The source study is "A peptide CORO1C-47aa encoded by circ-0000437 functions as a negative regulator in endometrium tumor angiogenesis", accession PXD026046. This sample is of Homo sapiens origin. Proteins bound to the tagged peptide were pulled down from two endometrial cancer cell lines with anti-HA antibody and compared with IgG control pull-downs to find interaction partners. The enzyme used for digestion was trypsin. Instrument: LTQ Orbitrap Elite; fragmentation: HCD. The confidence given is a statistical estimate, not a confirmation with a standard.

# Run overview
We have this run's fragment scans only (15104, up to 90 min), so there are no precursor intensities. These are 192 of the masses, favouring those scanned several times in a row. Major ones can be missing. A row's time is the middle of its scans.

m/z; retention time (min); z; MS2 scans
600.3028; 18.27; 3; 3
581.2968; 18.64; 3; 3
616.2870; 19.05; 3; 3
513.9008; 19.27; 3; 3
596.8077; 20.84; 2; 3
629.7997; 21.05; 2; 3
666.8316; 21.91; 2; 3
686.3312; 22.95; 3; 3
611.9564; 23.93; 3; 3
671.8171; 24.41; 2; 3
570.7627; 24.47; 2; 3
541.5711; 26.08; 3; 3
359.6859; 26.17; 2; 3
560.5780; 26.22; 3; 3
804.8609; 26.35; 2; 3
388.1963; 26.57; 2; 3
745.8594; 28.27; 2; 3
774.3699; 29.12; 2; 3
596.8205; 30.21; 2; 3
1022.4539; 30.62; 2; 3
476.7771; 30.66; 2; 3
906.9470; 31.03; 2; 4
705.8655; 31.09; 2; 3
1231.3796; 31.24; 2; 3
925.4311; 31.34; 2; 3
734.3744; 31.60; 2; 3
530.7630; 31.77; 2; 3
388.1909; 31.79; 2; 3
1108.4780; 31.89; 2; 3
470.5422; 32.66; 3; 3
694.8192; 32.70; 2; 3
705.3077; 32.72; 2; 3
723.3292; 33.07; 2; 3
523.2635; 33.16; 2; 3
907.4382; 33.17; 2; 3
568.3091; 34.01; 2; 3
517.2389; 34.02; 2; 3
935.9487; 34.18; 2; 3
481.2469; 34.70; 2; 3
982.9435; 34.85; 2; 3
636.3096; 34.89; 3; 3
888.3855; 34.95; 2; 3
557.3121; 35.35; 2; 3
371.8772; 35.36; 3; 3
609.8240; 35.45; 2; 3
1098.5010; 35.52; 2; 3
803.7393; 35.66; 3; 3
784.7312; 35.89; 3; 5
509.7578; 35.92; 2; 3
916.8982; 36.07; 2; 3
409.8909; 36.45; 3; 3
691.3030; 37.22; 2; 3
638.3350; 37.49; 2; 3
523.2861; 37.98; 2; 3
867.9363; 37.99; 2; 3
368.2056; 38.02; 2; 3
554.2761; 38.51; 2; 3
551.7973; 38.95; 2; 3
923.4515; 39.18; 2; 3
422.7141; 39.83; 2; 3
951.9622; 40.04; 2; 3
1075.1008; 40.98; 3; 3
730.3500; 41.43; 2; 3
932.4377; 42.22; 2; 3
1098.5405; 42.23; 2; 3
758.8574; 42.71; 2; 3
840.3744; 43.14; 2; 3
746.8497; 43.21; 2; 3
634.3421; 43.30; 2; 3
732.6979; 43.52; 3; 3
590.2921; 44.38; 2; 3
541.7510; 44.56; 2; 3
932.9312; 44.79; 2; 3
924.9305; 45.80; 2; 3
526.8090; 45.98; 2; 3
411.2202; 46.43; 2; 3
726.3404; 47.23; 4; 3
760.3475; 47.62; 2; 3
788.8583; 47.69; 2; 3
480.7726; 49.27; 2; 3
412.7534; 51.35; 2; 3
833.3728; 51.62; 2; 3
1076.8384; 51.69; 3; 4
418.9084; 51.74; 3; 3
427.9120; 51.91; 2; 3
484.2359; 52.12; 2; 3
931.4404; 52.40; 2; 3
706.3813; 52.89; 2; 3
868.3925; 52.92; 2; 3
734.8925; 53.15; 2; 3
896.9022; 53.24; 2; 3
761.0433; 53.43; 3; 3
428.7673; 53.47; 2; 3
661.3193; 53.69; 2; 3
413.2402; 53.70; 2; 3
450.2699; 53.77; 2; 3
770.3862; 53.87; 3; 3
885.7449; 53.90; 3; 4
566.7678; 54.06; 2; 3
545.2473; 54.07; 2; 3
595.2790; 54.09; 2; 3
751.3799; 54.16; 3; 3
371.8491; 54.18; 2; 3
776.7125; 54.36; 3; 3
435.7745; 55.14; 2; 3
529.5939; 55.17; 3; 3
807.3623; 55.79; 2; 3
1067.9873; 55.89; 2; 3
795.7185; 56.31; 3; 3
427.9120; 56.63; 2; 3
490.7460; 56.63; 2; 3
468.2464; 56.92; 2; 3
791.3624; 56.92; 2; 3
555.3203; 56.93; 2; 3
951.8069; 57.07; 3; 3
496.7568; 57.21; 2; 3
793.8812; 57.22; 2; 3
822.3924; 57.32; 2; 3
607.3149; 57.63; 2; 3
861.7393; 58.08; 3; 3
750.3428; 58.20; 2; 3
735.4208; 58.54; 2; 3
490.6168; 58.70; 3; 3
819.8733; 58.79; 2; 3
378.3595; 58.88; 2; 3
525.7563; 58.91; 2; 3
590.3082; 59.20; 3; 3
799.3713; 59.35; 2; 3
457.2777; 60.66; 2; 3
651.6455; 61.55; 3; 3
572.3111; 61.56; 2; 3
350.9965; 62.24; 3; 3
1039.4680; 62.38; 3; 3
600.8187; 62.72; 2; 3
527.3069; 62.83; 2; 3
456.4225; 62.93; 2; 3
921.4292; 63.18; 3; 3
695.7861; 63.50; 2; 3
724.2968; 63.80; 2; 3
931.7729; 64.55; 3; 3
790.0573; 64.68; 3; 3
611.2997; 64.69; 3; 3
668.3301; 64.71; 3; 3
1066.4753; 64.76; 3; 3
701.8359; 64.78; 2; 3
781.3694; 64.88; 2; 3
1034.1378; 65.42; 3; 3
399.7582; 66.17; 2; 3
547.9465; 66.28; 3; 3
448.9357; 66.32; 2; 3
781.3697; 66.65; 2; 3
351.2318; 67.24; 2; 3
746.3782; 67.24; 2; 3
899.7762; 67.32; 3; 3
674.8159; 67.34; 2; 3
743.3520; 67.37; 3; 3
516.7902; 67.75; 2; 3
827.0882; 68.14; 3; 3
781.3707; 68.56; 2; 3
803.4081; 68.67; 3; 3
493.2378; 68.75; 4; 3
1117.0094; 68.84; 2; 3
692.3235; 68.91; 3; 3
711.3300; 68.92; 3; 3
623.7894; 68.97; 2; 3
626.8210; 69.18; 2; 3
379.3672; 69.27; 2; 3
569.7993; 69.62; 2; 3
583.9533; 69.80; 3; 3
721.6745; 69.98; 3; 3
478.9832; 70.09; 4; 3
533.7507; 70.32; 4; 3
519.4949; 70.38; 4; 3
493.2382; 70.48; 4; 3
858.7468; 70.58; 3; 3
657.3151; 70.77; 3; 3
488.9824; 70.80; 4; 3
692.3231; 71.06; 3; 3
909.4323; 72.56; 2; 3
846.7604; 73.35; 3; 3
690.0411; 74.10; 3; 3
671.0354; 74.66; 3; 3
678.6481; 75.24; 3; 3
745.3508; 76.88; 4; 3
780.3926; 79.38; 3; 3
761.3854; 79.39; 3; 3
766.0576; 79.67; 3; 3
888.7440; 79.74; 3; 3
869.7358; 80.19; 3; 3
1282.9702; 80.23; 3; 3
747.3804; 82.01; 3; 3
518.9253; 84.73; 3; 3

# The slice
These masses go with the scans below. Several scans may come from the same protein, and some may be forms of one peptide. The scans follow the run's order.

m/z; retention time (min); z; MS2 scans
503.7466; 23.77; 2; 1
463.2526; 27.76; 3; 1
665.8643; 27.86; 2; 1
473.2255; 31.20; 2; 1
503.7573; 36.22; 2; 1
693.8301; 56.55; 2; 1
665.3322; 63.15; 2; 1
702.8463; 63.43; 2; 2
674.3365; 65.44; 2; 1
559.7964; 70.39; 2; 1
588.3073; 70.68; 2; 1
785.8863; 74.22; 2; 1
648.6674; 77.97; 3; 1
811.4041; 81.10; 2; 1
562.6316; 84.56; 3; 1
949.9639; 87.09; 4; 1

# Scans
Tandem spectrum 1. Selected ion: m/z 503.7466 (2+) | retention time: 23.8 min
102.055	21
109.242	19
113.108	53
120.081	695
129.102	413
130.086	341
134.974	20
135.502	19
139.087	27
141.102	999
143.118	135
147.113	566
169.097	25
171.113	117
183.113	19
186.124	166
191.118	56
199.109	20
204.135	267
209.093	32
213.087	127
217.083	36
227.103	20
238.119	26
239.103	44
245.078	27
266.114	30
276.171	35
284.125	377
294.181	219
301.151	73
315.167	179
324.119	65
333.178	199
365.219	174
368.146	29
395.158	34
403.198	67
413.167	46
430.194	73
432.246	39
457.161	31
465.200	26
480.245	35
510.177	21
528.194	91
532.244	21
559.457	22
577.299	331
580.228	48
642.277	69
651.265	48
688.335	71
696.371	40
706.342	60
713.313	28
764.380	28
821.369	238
Best candidate: [Carbamidomethyl]-KDEPDAFK
Est. probability: 0.85
Other contenders: none
Protein: Prolyl 4-hydroxylase subunit alpha-1 (P4HA1, P13674)
Peak assignments: E immonium (102.055), F immonium (120.081), y1-18 (129.102), y1-17 (130.086), y1 (147.113), b1 (186.124), internal EP-28 (199.109), internal EP-18 (209.093), internal PD (213.087), internal DE-28 (217.083), internal EP (227.103), internal DE (245.078), y2-18 (276.171), b2-17 (284.125), y2 (294.181), b2 (301.151), y3 (365.219), b3-17 (413.167), b3 (430.194), internal DEPD (457.161), y4 (480.245), y5 (577.299), b5 (642.277), y6-18 (688.335), y6 (706.342), b6 (713.313), y7 (821.369)

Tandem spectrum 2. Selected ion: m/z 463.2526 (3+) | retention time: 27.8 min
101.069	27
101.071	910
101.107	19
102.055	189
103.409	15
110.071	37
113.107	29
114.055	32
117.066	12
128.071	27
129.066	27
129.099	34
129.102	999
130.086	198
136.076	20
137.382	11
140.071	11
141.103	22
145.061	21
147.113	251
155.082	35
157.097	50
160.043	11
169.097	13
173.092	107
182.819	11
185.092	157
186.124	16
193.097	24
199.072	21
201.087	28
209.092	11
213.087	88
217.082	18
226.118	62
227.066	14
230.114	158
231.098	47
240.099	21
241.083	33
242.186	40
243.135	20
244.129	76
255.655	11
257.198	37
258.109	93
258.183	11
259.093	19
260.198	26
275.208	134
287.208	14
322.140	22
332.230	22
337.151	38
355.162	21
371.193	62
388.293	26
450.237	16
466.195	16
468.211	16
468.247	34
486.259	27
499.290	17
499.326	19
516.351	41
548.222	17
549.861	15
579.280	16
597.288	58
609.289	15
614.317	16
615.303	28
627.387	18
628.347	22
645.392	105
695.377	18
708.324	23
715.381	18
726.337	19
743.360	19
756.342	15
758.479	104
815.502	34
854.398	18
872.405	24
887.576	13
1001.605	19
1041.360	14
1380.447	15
Best candidate: [Carbamidomethyl]-AEEDKLEQIKK
Est. probability: 0.80
Other contenders: AE[Carbamidomethyl]EDKLEQIKK (0.05)
Positional isomers that this scan does not fully resolve.
Protein: Prolyl 4-hydroxylase subunit alpha-1 (P4HA1, P13674)
Peak assignments (top candidate): a1 (101.071), K immonium (101.107), E immonium (102.055), b1 (129.066), y1-18 (129.102), y1-17 (130.086), y1 (147.113), a2 (230.114), internal EE-28 (231.098), b2-18 (240.099), internal EE-18 (241.083), internal KL (242.186), internal LE (243.135), internal DK (244.129), y2-18 (257.198), b2 (258.109), y2-17 (258.183), internal EE (259.093), y2 (275.208), internal LEQ (371.193), y3 (388.293), internal EDKL (486.259), internal KLEQ (499.290), y4-17 (499.326), y4 (516.351), y5-18 (627.387), y5 (645.392), b6-17 (726.337), b6 (743.360), y6 (758.479), b7-18 (854.398), b7 (872.405), y8 (1001.605)

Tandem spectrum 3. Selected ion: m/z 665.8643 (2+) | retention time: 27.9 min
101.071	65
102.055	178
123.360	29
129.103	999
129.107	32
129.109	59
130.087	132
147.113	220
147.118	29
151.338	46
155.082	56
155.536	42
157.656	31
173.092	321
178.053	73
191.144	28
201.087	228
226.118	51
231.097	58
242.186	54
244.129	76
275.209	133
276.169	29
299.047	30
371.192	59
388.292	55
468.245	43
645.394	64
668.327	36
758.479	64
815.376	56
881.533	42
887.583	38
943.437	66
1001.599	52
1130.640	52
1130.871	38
Best candidate: AEEDKLEQIKK
Est. probability: 0.99
Other contenders: none
Protein: Prolyl 4-hydroxylase subunit alpha-1 (P4HA1, P13674)
Peak assignments: Q immonium (101.071), E immonium (102.055), y1-18 (129.103), y1-17 (130.087), y1 (147.113), a2 (173.092), b2 (201.087), internal KL (242.186), internal DK (244.129), y2 (275.209), internal LEQ (371.192), y3 (388.292), y5 (645.394), b6-18 (668.327), y6 (758.479), b7 (815.376), b8 (943.437), y8 (1001.599), y9 (1130.640)

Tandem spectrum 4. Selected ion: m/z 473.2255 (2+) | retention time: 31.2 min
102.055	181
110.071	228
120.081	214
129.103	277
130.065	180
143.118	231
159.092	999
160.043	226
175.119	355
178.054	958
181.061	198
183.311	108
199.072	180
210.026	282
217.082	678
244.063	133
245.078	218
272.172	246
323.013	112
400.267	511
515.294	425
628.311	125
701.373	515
Best candidate: DEWDKPR
Est. probability: 0.99
Other contenders: none
Protein: Prolyl 4-hydroxylase subunit alpha-1 (P4HA1, P13674)
Peak assignments: E immonium (102.055), W immonium (159.092), y1 (175.119), a2 (217.082), b2 (245.078), y2 (272.172), y3 (400.267), y4 (515.294), y5 (701.373)

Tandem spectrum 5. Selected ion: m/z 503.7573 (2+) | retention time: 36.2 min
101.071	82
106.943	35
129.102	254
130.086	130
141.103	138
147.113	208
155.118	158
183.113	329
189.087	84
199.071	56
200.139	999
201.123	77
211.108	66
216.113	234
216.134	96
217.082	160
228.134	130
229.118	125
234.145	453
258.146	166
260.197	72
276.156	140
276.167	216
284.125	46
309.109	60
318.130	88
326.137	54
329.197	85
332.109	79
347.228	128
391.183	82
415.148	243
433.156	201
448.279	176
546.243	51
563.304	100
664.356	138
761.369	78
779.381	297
Best candidate: NLDTDTISK
Est. probability: 0.99
Other contenders: none
Protein: Prolyl 4-hydroxylase subunit alpha-1 (P4HA1, P13674)
Peak assignments: y1-18 (129.102), y1-17 (130.086), y1 (147.113), internal IS-18 (183.113), internal DT-28 (189.087), internal DT-18 (199.071), a2 (200.139), internal IS (201.123), b2-17 (211.108), y2-18 (216.134), internal DT (217.082), b2 (228.134), internal LD (229.118), y2 (234.145), internal TDT (318.130), b3-17 (326.137), internal DTD (332.109), y3 (347.228), internal DTDT (433.156), y4 (448.279), y5 (563.304), y6 (664.356), y7-18 (761.369), y7 (779.381)

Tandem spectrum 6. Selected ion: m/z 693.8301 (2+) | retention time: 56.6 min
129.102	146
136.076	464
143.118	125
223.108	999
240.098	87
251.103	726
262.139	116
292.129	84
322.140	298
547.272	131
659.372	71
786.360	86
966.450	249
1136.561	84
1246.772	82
Best candidate: SYAVYQQGDLDK
Est. probability: 0.90
Other contenders: none
Protein: Prolyl 4-hydroxylase subunit alpha-1 (P4HA1, P13674)
Peak assignments: y1-18 (129.102), Y immonium (136.076), a2 (223.108), b2 (251.103), y2 (262.139), internal YQ (292.129), b3 (322.140), y5 (547.272), y7-17 (786.360), y8 (966.450), y10 (1136.561)

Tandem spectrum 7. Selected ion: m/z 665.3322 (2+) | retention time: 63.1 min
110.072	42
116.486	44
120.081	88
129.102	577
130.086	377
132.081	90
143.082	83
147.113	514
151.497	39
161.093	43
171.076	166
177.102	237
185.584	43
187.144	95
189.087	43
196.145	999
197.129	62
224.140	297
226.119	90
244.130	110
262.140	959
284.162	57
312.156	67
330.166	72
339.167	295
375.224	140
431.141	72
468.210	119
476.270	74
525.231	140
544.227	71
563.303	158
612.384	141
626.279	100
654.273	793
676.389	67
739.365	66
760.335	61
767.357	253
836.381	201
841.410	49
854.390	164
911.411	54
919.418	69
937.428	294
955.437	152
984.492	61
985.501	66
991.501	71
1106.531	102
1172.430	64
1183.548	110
Best candidate: QLD[Dehydrated]EGEISTIDK
Est. probability: 0.65
Other contenders: none
Protein: Prolyl 4-hydroxylase subunit alpha-1 (P4HA1, P13674), if the peptide is right
Peak assignments: y1-18 (129.102), y1-17 (130.086), y1 (147.113), internal ST-28 (161.093), internal ST-18 (171.076), internal ST (189.087), b2-18 (224.140), y2-18 (244.130), y2 (262.140), internal EIS-18 (312.156), internal EIS (330.166), b3 (339.167), y3 (375.224), b4 (468.210), y4 (476.270), b5 (525.231), y5 (563.303), a6 (626.279), b6 (654.273), y6 (676.389), a7 (739.365), b7 (767.357), b8-18 (836.381), b8 (854.390), b9-18 (937.428), b9 (955.437), y9 (991.501), b11 (1183.548)

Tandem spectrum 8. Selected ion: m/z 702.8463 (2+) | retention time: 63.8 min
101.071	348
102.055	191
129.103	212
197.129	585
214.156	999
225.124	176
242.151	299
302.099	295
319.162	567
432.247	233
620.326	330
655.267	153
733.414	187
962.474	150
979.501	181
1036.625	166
Best candidate: QLDEGEISTID[Carbamidomethyl]K
Est. probability: 0.40
Other contenders: none
Protein: Prolyl 4-hydroxylase subunit alpha-1 (P4HA1, P13674), if the peptide is right
Peak assignments: a1 (101.071), E immonium (102.055), y1-18 (129.103), a2 (214.156), b2-17 (225.124), b2 (242.151), internal DEG (302.099), y2 (319.162), y3 (432.247), y5 (620.326), y6 (733.414)

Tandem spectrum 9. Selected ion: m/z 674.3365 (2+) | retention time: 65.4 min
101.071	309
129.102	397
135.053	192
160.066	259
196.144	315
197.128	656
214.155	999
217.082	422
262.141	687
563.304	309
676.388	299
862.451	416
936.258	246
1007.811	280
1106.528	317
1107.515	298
Best candidate: QLDEGEISTIDK
Est. probability: 0.90
Other contenders: none
Protein: Prolyl 4-hydroxylase subunit alpha-1 (P4HA1, P13674)
Peak assignments: a1 (101.071), y1-18 (129.102), a2 (214.155), y2 (262.141), y5 (563.304), y6 (676.388), y8 (862.451), y10 (1106.528)

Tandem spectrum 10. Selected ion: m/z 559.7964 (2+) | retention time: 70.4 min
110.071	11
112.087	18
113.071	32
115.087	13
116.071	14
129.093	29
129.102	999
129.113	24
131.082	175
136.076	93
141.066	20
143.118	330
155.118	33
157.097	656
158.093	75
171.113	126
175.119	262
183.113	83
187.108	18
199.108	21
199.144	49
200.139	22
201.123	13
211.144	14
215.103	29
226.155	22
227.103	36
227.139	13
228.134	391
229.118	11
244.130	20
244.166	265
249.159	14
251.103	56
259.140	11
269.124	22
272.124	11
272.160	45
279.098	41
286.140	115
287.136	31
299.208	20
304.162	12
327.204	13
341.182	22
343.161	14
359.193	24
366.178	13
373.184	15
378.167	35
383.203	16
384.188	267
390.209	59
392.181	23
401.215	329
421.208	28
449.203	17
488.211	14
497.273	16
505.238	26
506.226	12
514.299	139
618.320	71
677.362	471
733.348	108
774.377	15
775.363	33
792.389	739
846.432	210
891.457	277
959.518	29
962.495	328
Best candidate: GVAVDYLPER
Est. probability: 0.99
Other contenders: none
Protein: Prolyl 4-hydroxylase subunit alpha-1 (P4HA1, P13674)
Peak assignments: R-17 immonium (112.087), a2 (129.102), R immonium (129.113), Y immonium (136.076), internal VA-28 (143.118), b2 (157.097), y1-17 (158.093), internal VA (171.113), y1 (175.119), internal VD-28 (187.108), internal PE-28 (199.108), a3 (200.139), internal LP (211.144), internal VD (215.103), internal PE (227.103), b3 (228.134), internal DY-28 (251.103), internal DY (279.098), internal AVD (286.140), y2-17 (287.136), a4 (299.208), y2 (304.162), b4 (327.204), internal VDY (378.167), y3-18 (383.203), y3-17 (384.188), internal DYL (392.181), y3 (401.215), internal AVDY (449.203), y4-17 (497.273), y4 (514.299), y5 (677.362), y6-18 (774.377), y6-17 (775.363), y6 (792.389), y7 (891.457), y8 (962.495)

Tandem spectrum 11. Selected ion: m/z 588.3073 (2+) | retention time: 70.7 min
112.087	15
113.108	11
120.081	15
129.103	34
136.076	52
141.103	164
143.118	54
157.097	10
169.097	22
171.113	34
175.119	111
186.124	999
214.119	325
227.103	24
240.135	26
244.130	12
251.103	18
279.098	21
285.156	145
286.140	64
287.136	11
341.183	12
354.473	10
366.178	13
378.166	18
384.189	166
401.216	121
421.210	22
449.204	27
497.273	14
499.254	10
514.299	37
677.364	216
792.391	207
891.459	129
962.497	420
Compared with scan 10, this peptide measures about 57.02 Da heavier. Shared peaks include that scan's y1, y3, y4, y5, y6, y7 and y8. Moved by the same mass: scan 10's b2 to 214.119, b3 to 285.156.
Best candidate: [Carbamidomethyl]-GVAVDYLPER
Est. probability: 0.70
Other contenders: none
Protein: Prolyl 4-hydroxylase subunit alpha-1 (P4HA1, P13674), if the peptide is right
Peak assignments: R-17 immonium (112.087), Y immonium (136.076), internal VA-28 (143.118), internal VA (171.113), y1 (175.119), a2 (186.124), b2 (214.119), internal PE (227.103), internal DY-28 (251.103), internal DY (279.098), b3 (285.156), internal AVD (286.140), y2-17 (287.136), internal VDY (378.166), y3-17 (384.189), y3 (401.216), internal AVDY (449.204), y4-17 (497.273), b5 (499.254), y4 (514.299), y5 (677.364), y6 (792.391), y7 (891.459), y8 (962.497)

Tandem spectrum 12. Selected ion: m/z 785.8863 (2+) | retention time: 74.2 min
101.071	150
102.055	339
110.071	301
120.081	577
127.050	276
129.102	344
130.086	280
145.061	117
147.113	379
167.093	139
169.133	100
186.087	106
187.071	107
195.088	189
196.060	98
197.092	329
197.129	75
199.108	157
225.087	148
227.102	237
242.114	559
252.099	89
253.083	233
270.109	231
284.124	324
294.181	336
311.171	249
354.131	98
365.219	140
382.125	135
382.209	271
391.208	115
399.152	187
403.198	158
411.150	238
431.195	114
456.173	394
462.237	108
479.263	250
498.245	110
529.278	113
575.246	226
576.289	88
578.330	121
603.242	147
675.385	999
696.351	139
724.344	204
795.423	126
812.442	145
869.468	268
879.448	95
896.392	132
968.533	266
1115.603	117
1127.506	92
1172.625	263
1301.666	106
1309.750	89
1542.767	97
Best candidate: [Carbamidomethyl]-DPEGFVGHPVNAFK
Est. probability: 0.70
Other contenders: none
Protein: Prolyl 4-hydroxylase subunit alpha-1 (P4HA1, P13674), if the peptide is right
Peak assignments: E immonium (102.055), H immonium (110.071), F immonium (120.081), y1-18 (129.102), y1-17 (130.086), a1 (145.061), y1 (147.113), internal GH-28 (167.093), internal PV-28 (169.133), internal NA (186.087), internal EG (187.071), internal GH (195.088), internal PV (197.129), internal PE-28 (199.108), internal PE (227.102), a2 (242.114), b2-18 (252.099), b2 (270.109), internal PEG (284.124), y2 (294.181), internal PVN (311.171), y3 (365.219), internal PVNA (382.209), internal VGHP (391.208), b3 (399.152), internal PEGF (431.195), b4 (456.173), y4-17 (462.237), y4 (479.263), internal PVNAF (529.278), a5 (575.246), y5 (578.330), b5 (603.242), y6 (675.385), y7-17 (795.423), y7 (812.442), y8 (869.468), b8 (896.392), y9 (968.533), y10 (1115.603), y11 (1172.625), y12 (1301.666)

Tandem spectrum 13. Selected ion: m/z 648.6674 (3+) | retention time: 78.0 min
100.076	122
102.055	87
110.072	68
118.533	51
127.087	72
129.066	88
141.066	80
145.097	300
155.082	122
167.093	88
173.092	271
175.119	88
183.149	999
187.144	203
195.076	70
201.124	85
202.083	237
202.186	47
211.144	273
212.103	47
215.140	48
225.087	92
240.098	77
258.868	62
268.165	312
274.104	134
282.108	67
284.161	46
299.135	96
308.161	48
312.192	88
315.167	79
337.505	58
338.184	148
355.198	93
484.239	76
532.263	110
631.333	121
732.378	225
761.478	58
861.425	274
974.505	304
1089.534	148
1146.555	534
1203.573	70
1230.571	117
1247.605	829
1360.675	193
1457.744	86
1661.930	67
Best candidate: ATISNPITGDLETVH[Carbamidomethyl]YR
Est. probability: 0.90
Other contenders: none
Protein: Prolyl 4-hydroxylase subunit alpha-1 (P4HA1, P13674)
Peak assignments: E immonium (102.055), H immonium (110.072), a2 (145.097), b2-18 (155.082), b2 (173.092), y1 (175.119), internal PI-28 (183.149), internal TI-28 (187.144), internal IS (201.124), internal SN (202.083), internal PI (211.144), internal NP (212.103), internal TI (215.140), b3-18 (268.165), internal TGD (274.104), internal SNP (299.135), internal PIT (312.192), internal ISN (315.167), y2 (338.184), b4-18 (355.198), internal PITGD (484.239), y3 (532.263), y4 (631.333), y5 (732.378), y6 (861.425), y7 (974.505), y8 (1089.534), y9 (1146.555), y10-17 (1230.571), y10 (1247.605), y11 (1360.675), y12 (1457.744)

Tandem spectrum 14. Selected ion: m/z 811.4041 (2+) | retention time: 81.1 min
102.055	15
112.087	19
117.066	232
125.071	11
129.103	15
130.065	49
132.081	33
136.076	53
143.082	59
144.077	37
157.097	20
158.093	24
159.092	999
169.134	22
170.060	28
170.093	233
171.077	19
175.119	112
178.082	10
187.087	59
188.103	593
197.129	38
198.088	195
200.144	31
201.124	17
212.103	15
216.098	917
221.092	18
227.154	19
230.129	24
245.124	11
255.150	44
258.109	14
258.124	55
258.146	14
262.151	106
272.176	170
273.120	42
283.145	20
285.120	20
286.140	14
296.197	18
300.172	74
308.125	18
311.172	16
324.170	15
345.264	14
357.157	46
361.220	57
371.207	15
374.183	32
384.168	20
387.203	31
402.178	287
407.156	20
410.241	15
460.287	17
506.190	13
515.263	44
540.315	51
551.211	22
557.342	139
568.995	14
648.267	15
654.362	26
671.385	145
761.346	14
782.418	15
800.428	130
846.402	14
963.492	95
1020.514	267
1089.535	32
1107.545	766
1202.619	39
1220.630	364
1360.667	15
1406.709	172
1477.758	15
Best candidate: [Carbamidomethyl]-SAWLSGYENPVVSR
Est. probability: 0.85
Other contenders: none
Protein: Prolyl 4-hydroxylase subunit alpha-1 (P4HA1, P13674)
Peak assignments: E immonium (102.055), R-17 immonium (112.087), a1 (117.066), Y immonium (136.076), y1-17 (158.093), W immonium (159.092), internal PV-28 (169.134), y1 (175.119), a2 (188.103), internal PV (197.129), b2-18 (198.088), internal LS (201.124), internal NP (212.103), b2 (216.098), internal GY (221.092), internal AW-28 (230.129), y2-17 (245.124), internal AW (258.124), internal LSG (258.146), y2 (262.151), internal WL-28 (272.176), internal PVV (296.197), internal WL (300.172), internal SGY (308.125), internal NPV (311.172), y3 (361.220), internal AWL (371.207), a3 (374.183), b3-18 (384.168), internal WLS (387.203), b3 (402.178), internal YEN (407.156), internal NPVV (410.241), y4 (460.287), b4 (515.263), y5-17 (540.315), y5 (557.342), y6-17 (654.362), y6 (671.385), y7-18 (782.418), y7 (800.428), y8 (963.492), y9 (1020.514), y10-18 (1089.535), y10 (1107.545), y11-18 (1202.619), y11 (1220.630), b12 (1360.667), y12 (1406.709), y13 (1477.758)

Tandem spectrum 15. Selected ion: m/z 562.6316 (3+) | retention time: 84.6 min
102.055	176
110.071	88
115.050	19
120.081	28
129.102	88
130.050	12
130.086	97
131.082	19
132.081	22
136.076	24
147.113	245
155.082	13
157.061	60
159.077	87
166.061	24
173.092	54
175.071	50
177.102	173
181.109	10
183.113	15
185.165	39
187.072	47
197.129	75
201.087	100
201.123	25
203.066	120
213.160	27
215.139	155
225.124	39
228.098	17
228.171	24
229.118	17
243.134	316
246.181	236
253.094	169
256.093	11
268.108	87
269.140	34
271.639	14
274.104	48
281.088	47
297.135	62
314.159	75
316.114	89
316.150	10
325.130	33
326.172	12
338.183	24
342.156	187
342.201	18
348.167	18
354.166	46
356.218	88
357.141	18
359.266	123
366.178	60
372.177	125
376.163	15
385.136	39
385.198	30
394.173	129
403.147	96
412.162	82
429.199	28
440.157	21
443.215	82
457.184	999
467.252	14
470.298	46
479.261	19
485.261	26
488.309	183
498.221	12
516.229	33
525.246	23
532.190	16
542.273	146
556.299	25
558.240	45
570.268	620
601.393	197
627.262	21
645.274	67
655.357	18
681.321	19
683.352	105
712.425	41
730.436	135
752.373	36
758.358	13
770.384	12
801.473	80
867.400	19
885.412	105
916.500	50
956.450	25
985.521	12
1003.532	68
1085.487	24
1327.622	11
Best candidate: [Carbamidomethyl]-FHDIISDAEIEIVK
Est. probability: 0.65
Other contenders: FH[Carbamidomethyl]DIISDAEIEIVK (0.10)
Positional isomers that this scan does not fully resolve.
Protein: Prolyl 4-hydroxylase subunit alpha-1 (P4HA1, P13674), if the peptide is right
Peak assignments (top candidate): E immonium (102.055), H immonium (110.071), F immonium (120.081), y1-18 (129.102), y1-17 (130.086), y1 (147.113), internal DA-28 (159.077), internal AE-28 (173.092), internal SD-28 (175.071), a1 (177.102), internal IS-18 (183.113), internal IV-28 (185.165), internal DA (187.072), internal AE (201.087), internal IS (201.123), internal SD (203.066), internal IV (213.160), internal EI-28 (215.139), internal EI-18 (225.124), y2-18 (228.171), internal DI (229.118), internal EI (243.134), y2 (246.181), internal HD (253.094), internal SDA-18 (256.093), internal SDA (274.104), a2 (314.159), internal DAE (316.114), internal ISD (316.150), b2 (342.156), internal DII (342.201), internal EIE-18 (354.166), internal IEI (356.218), y3 (359.266), internal HDI (366.178), internal EIE (372.177), internal SDAE (403.147), internal DAEI (429.199), internal AEIE (443.215), b3 (457.184), y4-18 (470.298), internal HDII (479.261), internal EIEI (485.261), y4 (488.309), a4 (542.273), b4 (570.268), y5 (601.393), a5 (655.357), b5 (683.352), y6-18 (712.425), y6 (730.436), b6-18 (752.373), b6 (770.384), y7 (801.473), b7-18 (867.400), b7 (885.412), y8 (916.500), b8 (956.450), y9-18 (985.521), y9 (1003.532), b9 (1085.487), b11 (1327.622)

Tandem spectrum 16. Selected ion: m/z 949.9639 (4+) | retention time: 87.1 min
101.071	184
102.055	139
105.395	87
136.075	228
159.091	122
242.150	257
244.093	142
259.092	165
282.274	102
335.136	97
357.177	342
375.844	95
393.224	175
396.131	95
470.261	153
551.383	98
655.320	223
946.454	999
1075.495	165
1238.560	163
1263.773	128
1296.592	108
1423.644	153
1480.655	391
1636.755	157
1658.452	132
Best candidate: IQDLTGLDVSTAEELQVANYGVGGQYEPH[Carbamidomethyl]FDFAR
Est. probability: 0.40
Other contenders: none
Protein: Prolyl 4-hydroxylase subunit alpha-1 (P4HA1, P13674), if the peptide is right
Peak assignments: Q immonium (101.071), E immonium (102.055), Y immonium (136.075), b2 (242.150), internal QD (244.093), internal EE (259.092), internal NYG (335.136), b3 (357.177), y3 (393.224), b4 (470.261), y5 (655.320), y7 (946.454), y8 (1075.495), y9 (1238.560), y11 (1423.644), y12 (1480.655), y14 (1636.755)

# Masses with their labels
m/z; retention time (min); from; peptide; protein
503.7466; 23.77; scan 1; [Carbamidomethyl]-KDEPDAFK; P4HA1
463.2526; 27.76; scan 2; [Carbamidomethyl]-AEEDKLEQIKK (site uncertain); P4HA1
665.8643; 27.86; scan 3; AEEDKLEQIKK; P4HA1
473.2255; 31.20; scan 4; DEWDKPR; P4HA1
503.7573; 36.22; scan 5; NLDTDTISK; P4HA1
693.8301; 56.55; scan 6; SYAVYQQGDLDK; P4HA1
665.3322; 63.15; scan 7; QLD[Dehydrated]EGEISTIDK (uncertain); P4HA1, if the peptide is right
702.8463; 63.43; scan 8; QLDEGEISTID[Carbamidomethyl]K (only a guess); P4HA1, if the peptide is right
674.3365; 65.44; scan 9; QLDEGEISTIDK; P4HA1
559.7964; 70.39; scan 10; GVAVDYLPER; P4HA1
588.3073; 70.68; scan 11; [Carbamidomethyl]-GVAVDYLPER (uncertain); P4HA1, if the peptide is right
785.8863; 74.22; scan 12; [Carbamidomethyl]-DPEGFVGHPVNAFK (uncertain); P4HA1, if the peptide is right
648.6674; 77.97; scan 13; ATISNPITGDLETVH[Carbamidomethyl]YR; P4HA1
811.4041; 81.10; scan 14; [Carbamidomethyl]-SAWLSGYENPVVSR; P4HA1
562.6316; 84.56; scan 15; [Carbamidomethyl]-FHDIISDAEIEIVK (uncertain); P4HA1, if the peptide is right
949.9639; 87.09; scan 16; IQDLTGLDVSTAEELQVANYGVGGQYEPH[Carbamidomethyl]FDFAR (only a guess); P4HA1, if the peptide is right

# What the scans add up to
- Scans 1, 2, 3, 4, 5, 6, 9, 10, 13 and 14: 9 peptides of Prolyl 4-hydroxylase subunit alpha-1 (P4HA1, P13674). These scans cover residues 48-58, 142-150, 193-204, 212-223, 277-286, 330-336, 363-379, 383-396 and 435-442 of its 534 residues. Scans 7, 8, 11, 12, 15 and 16 may belong here too.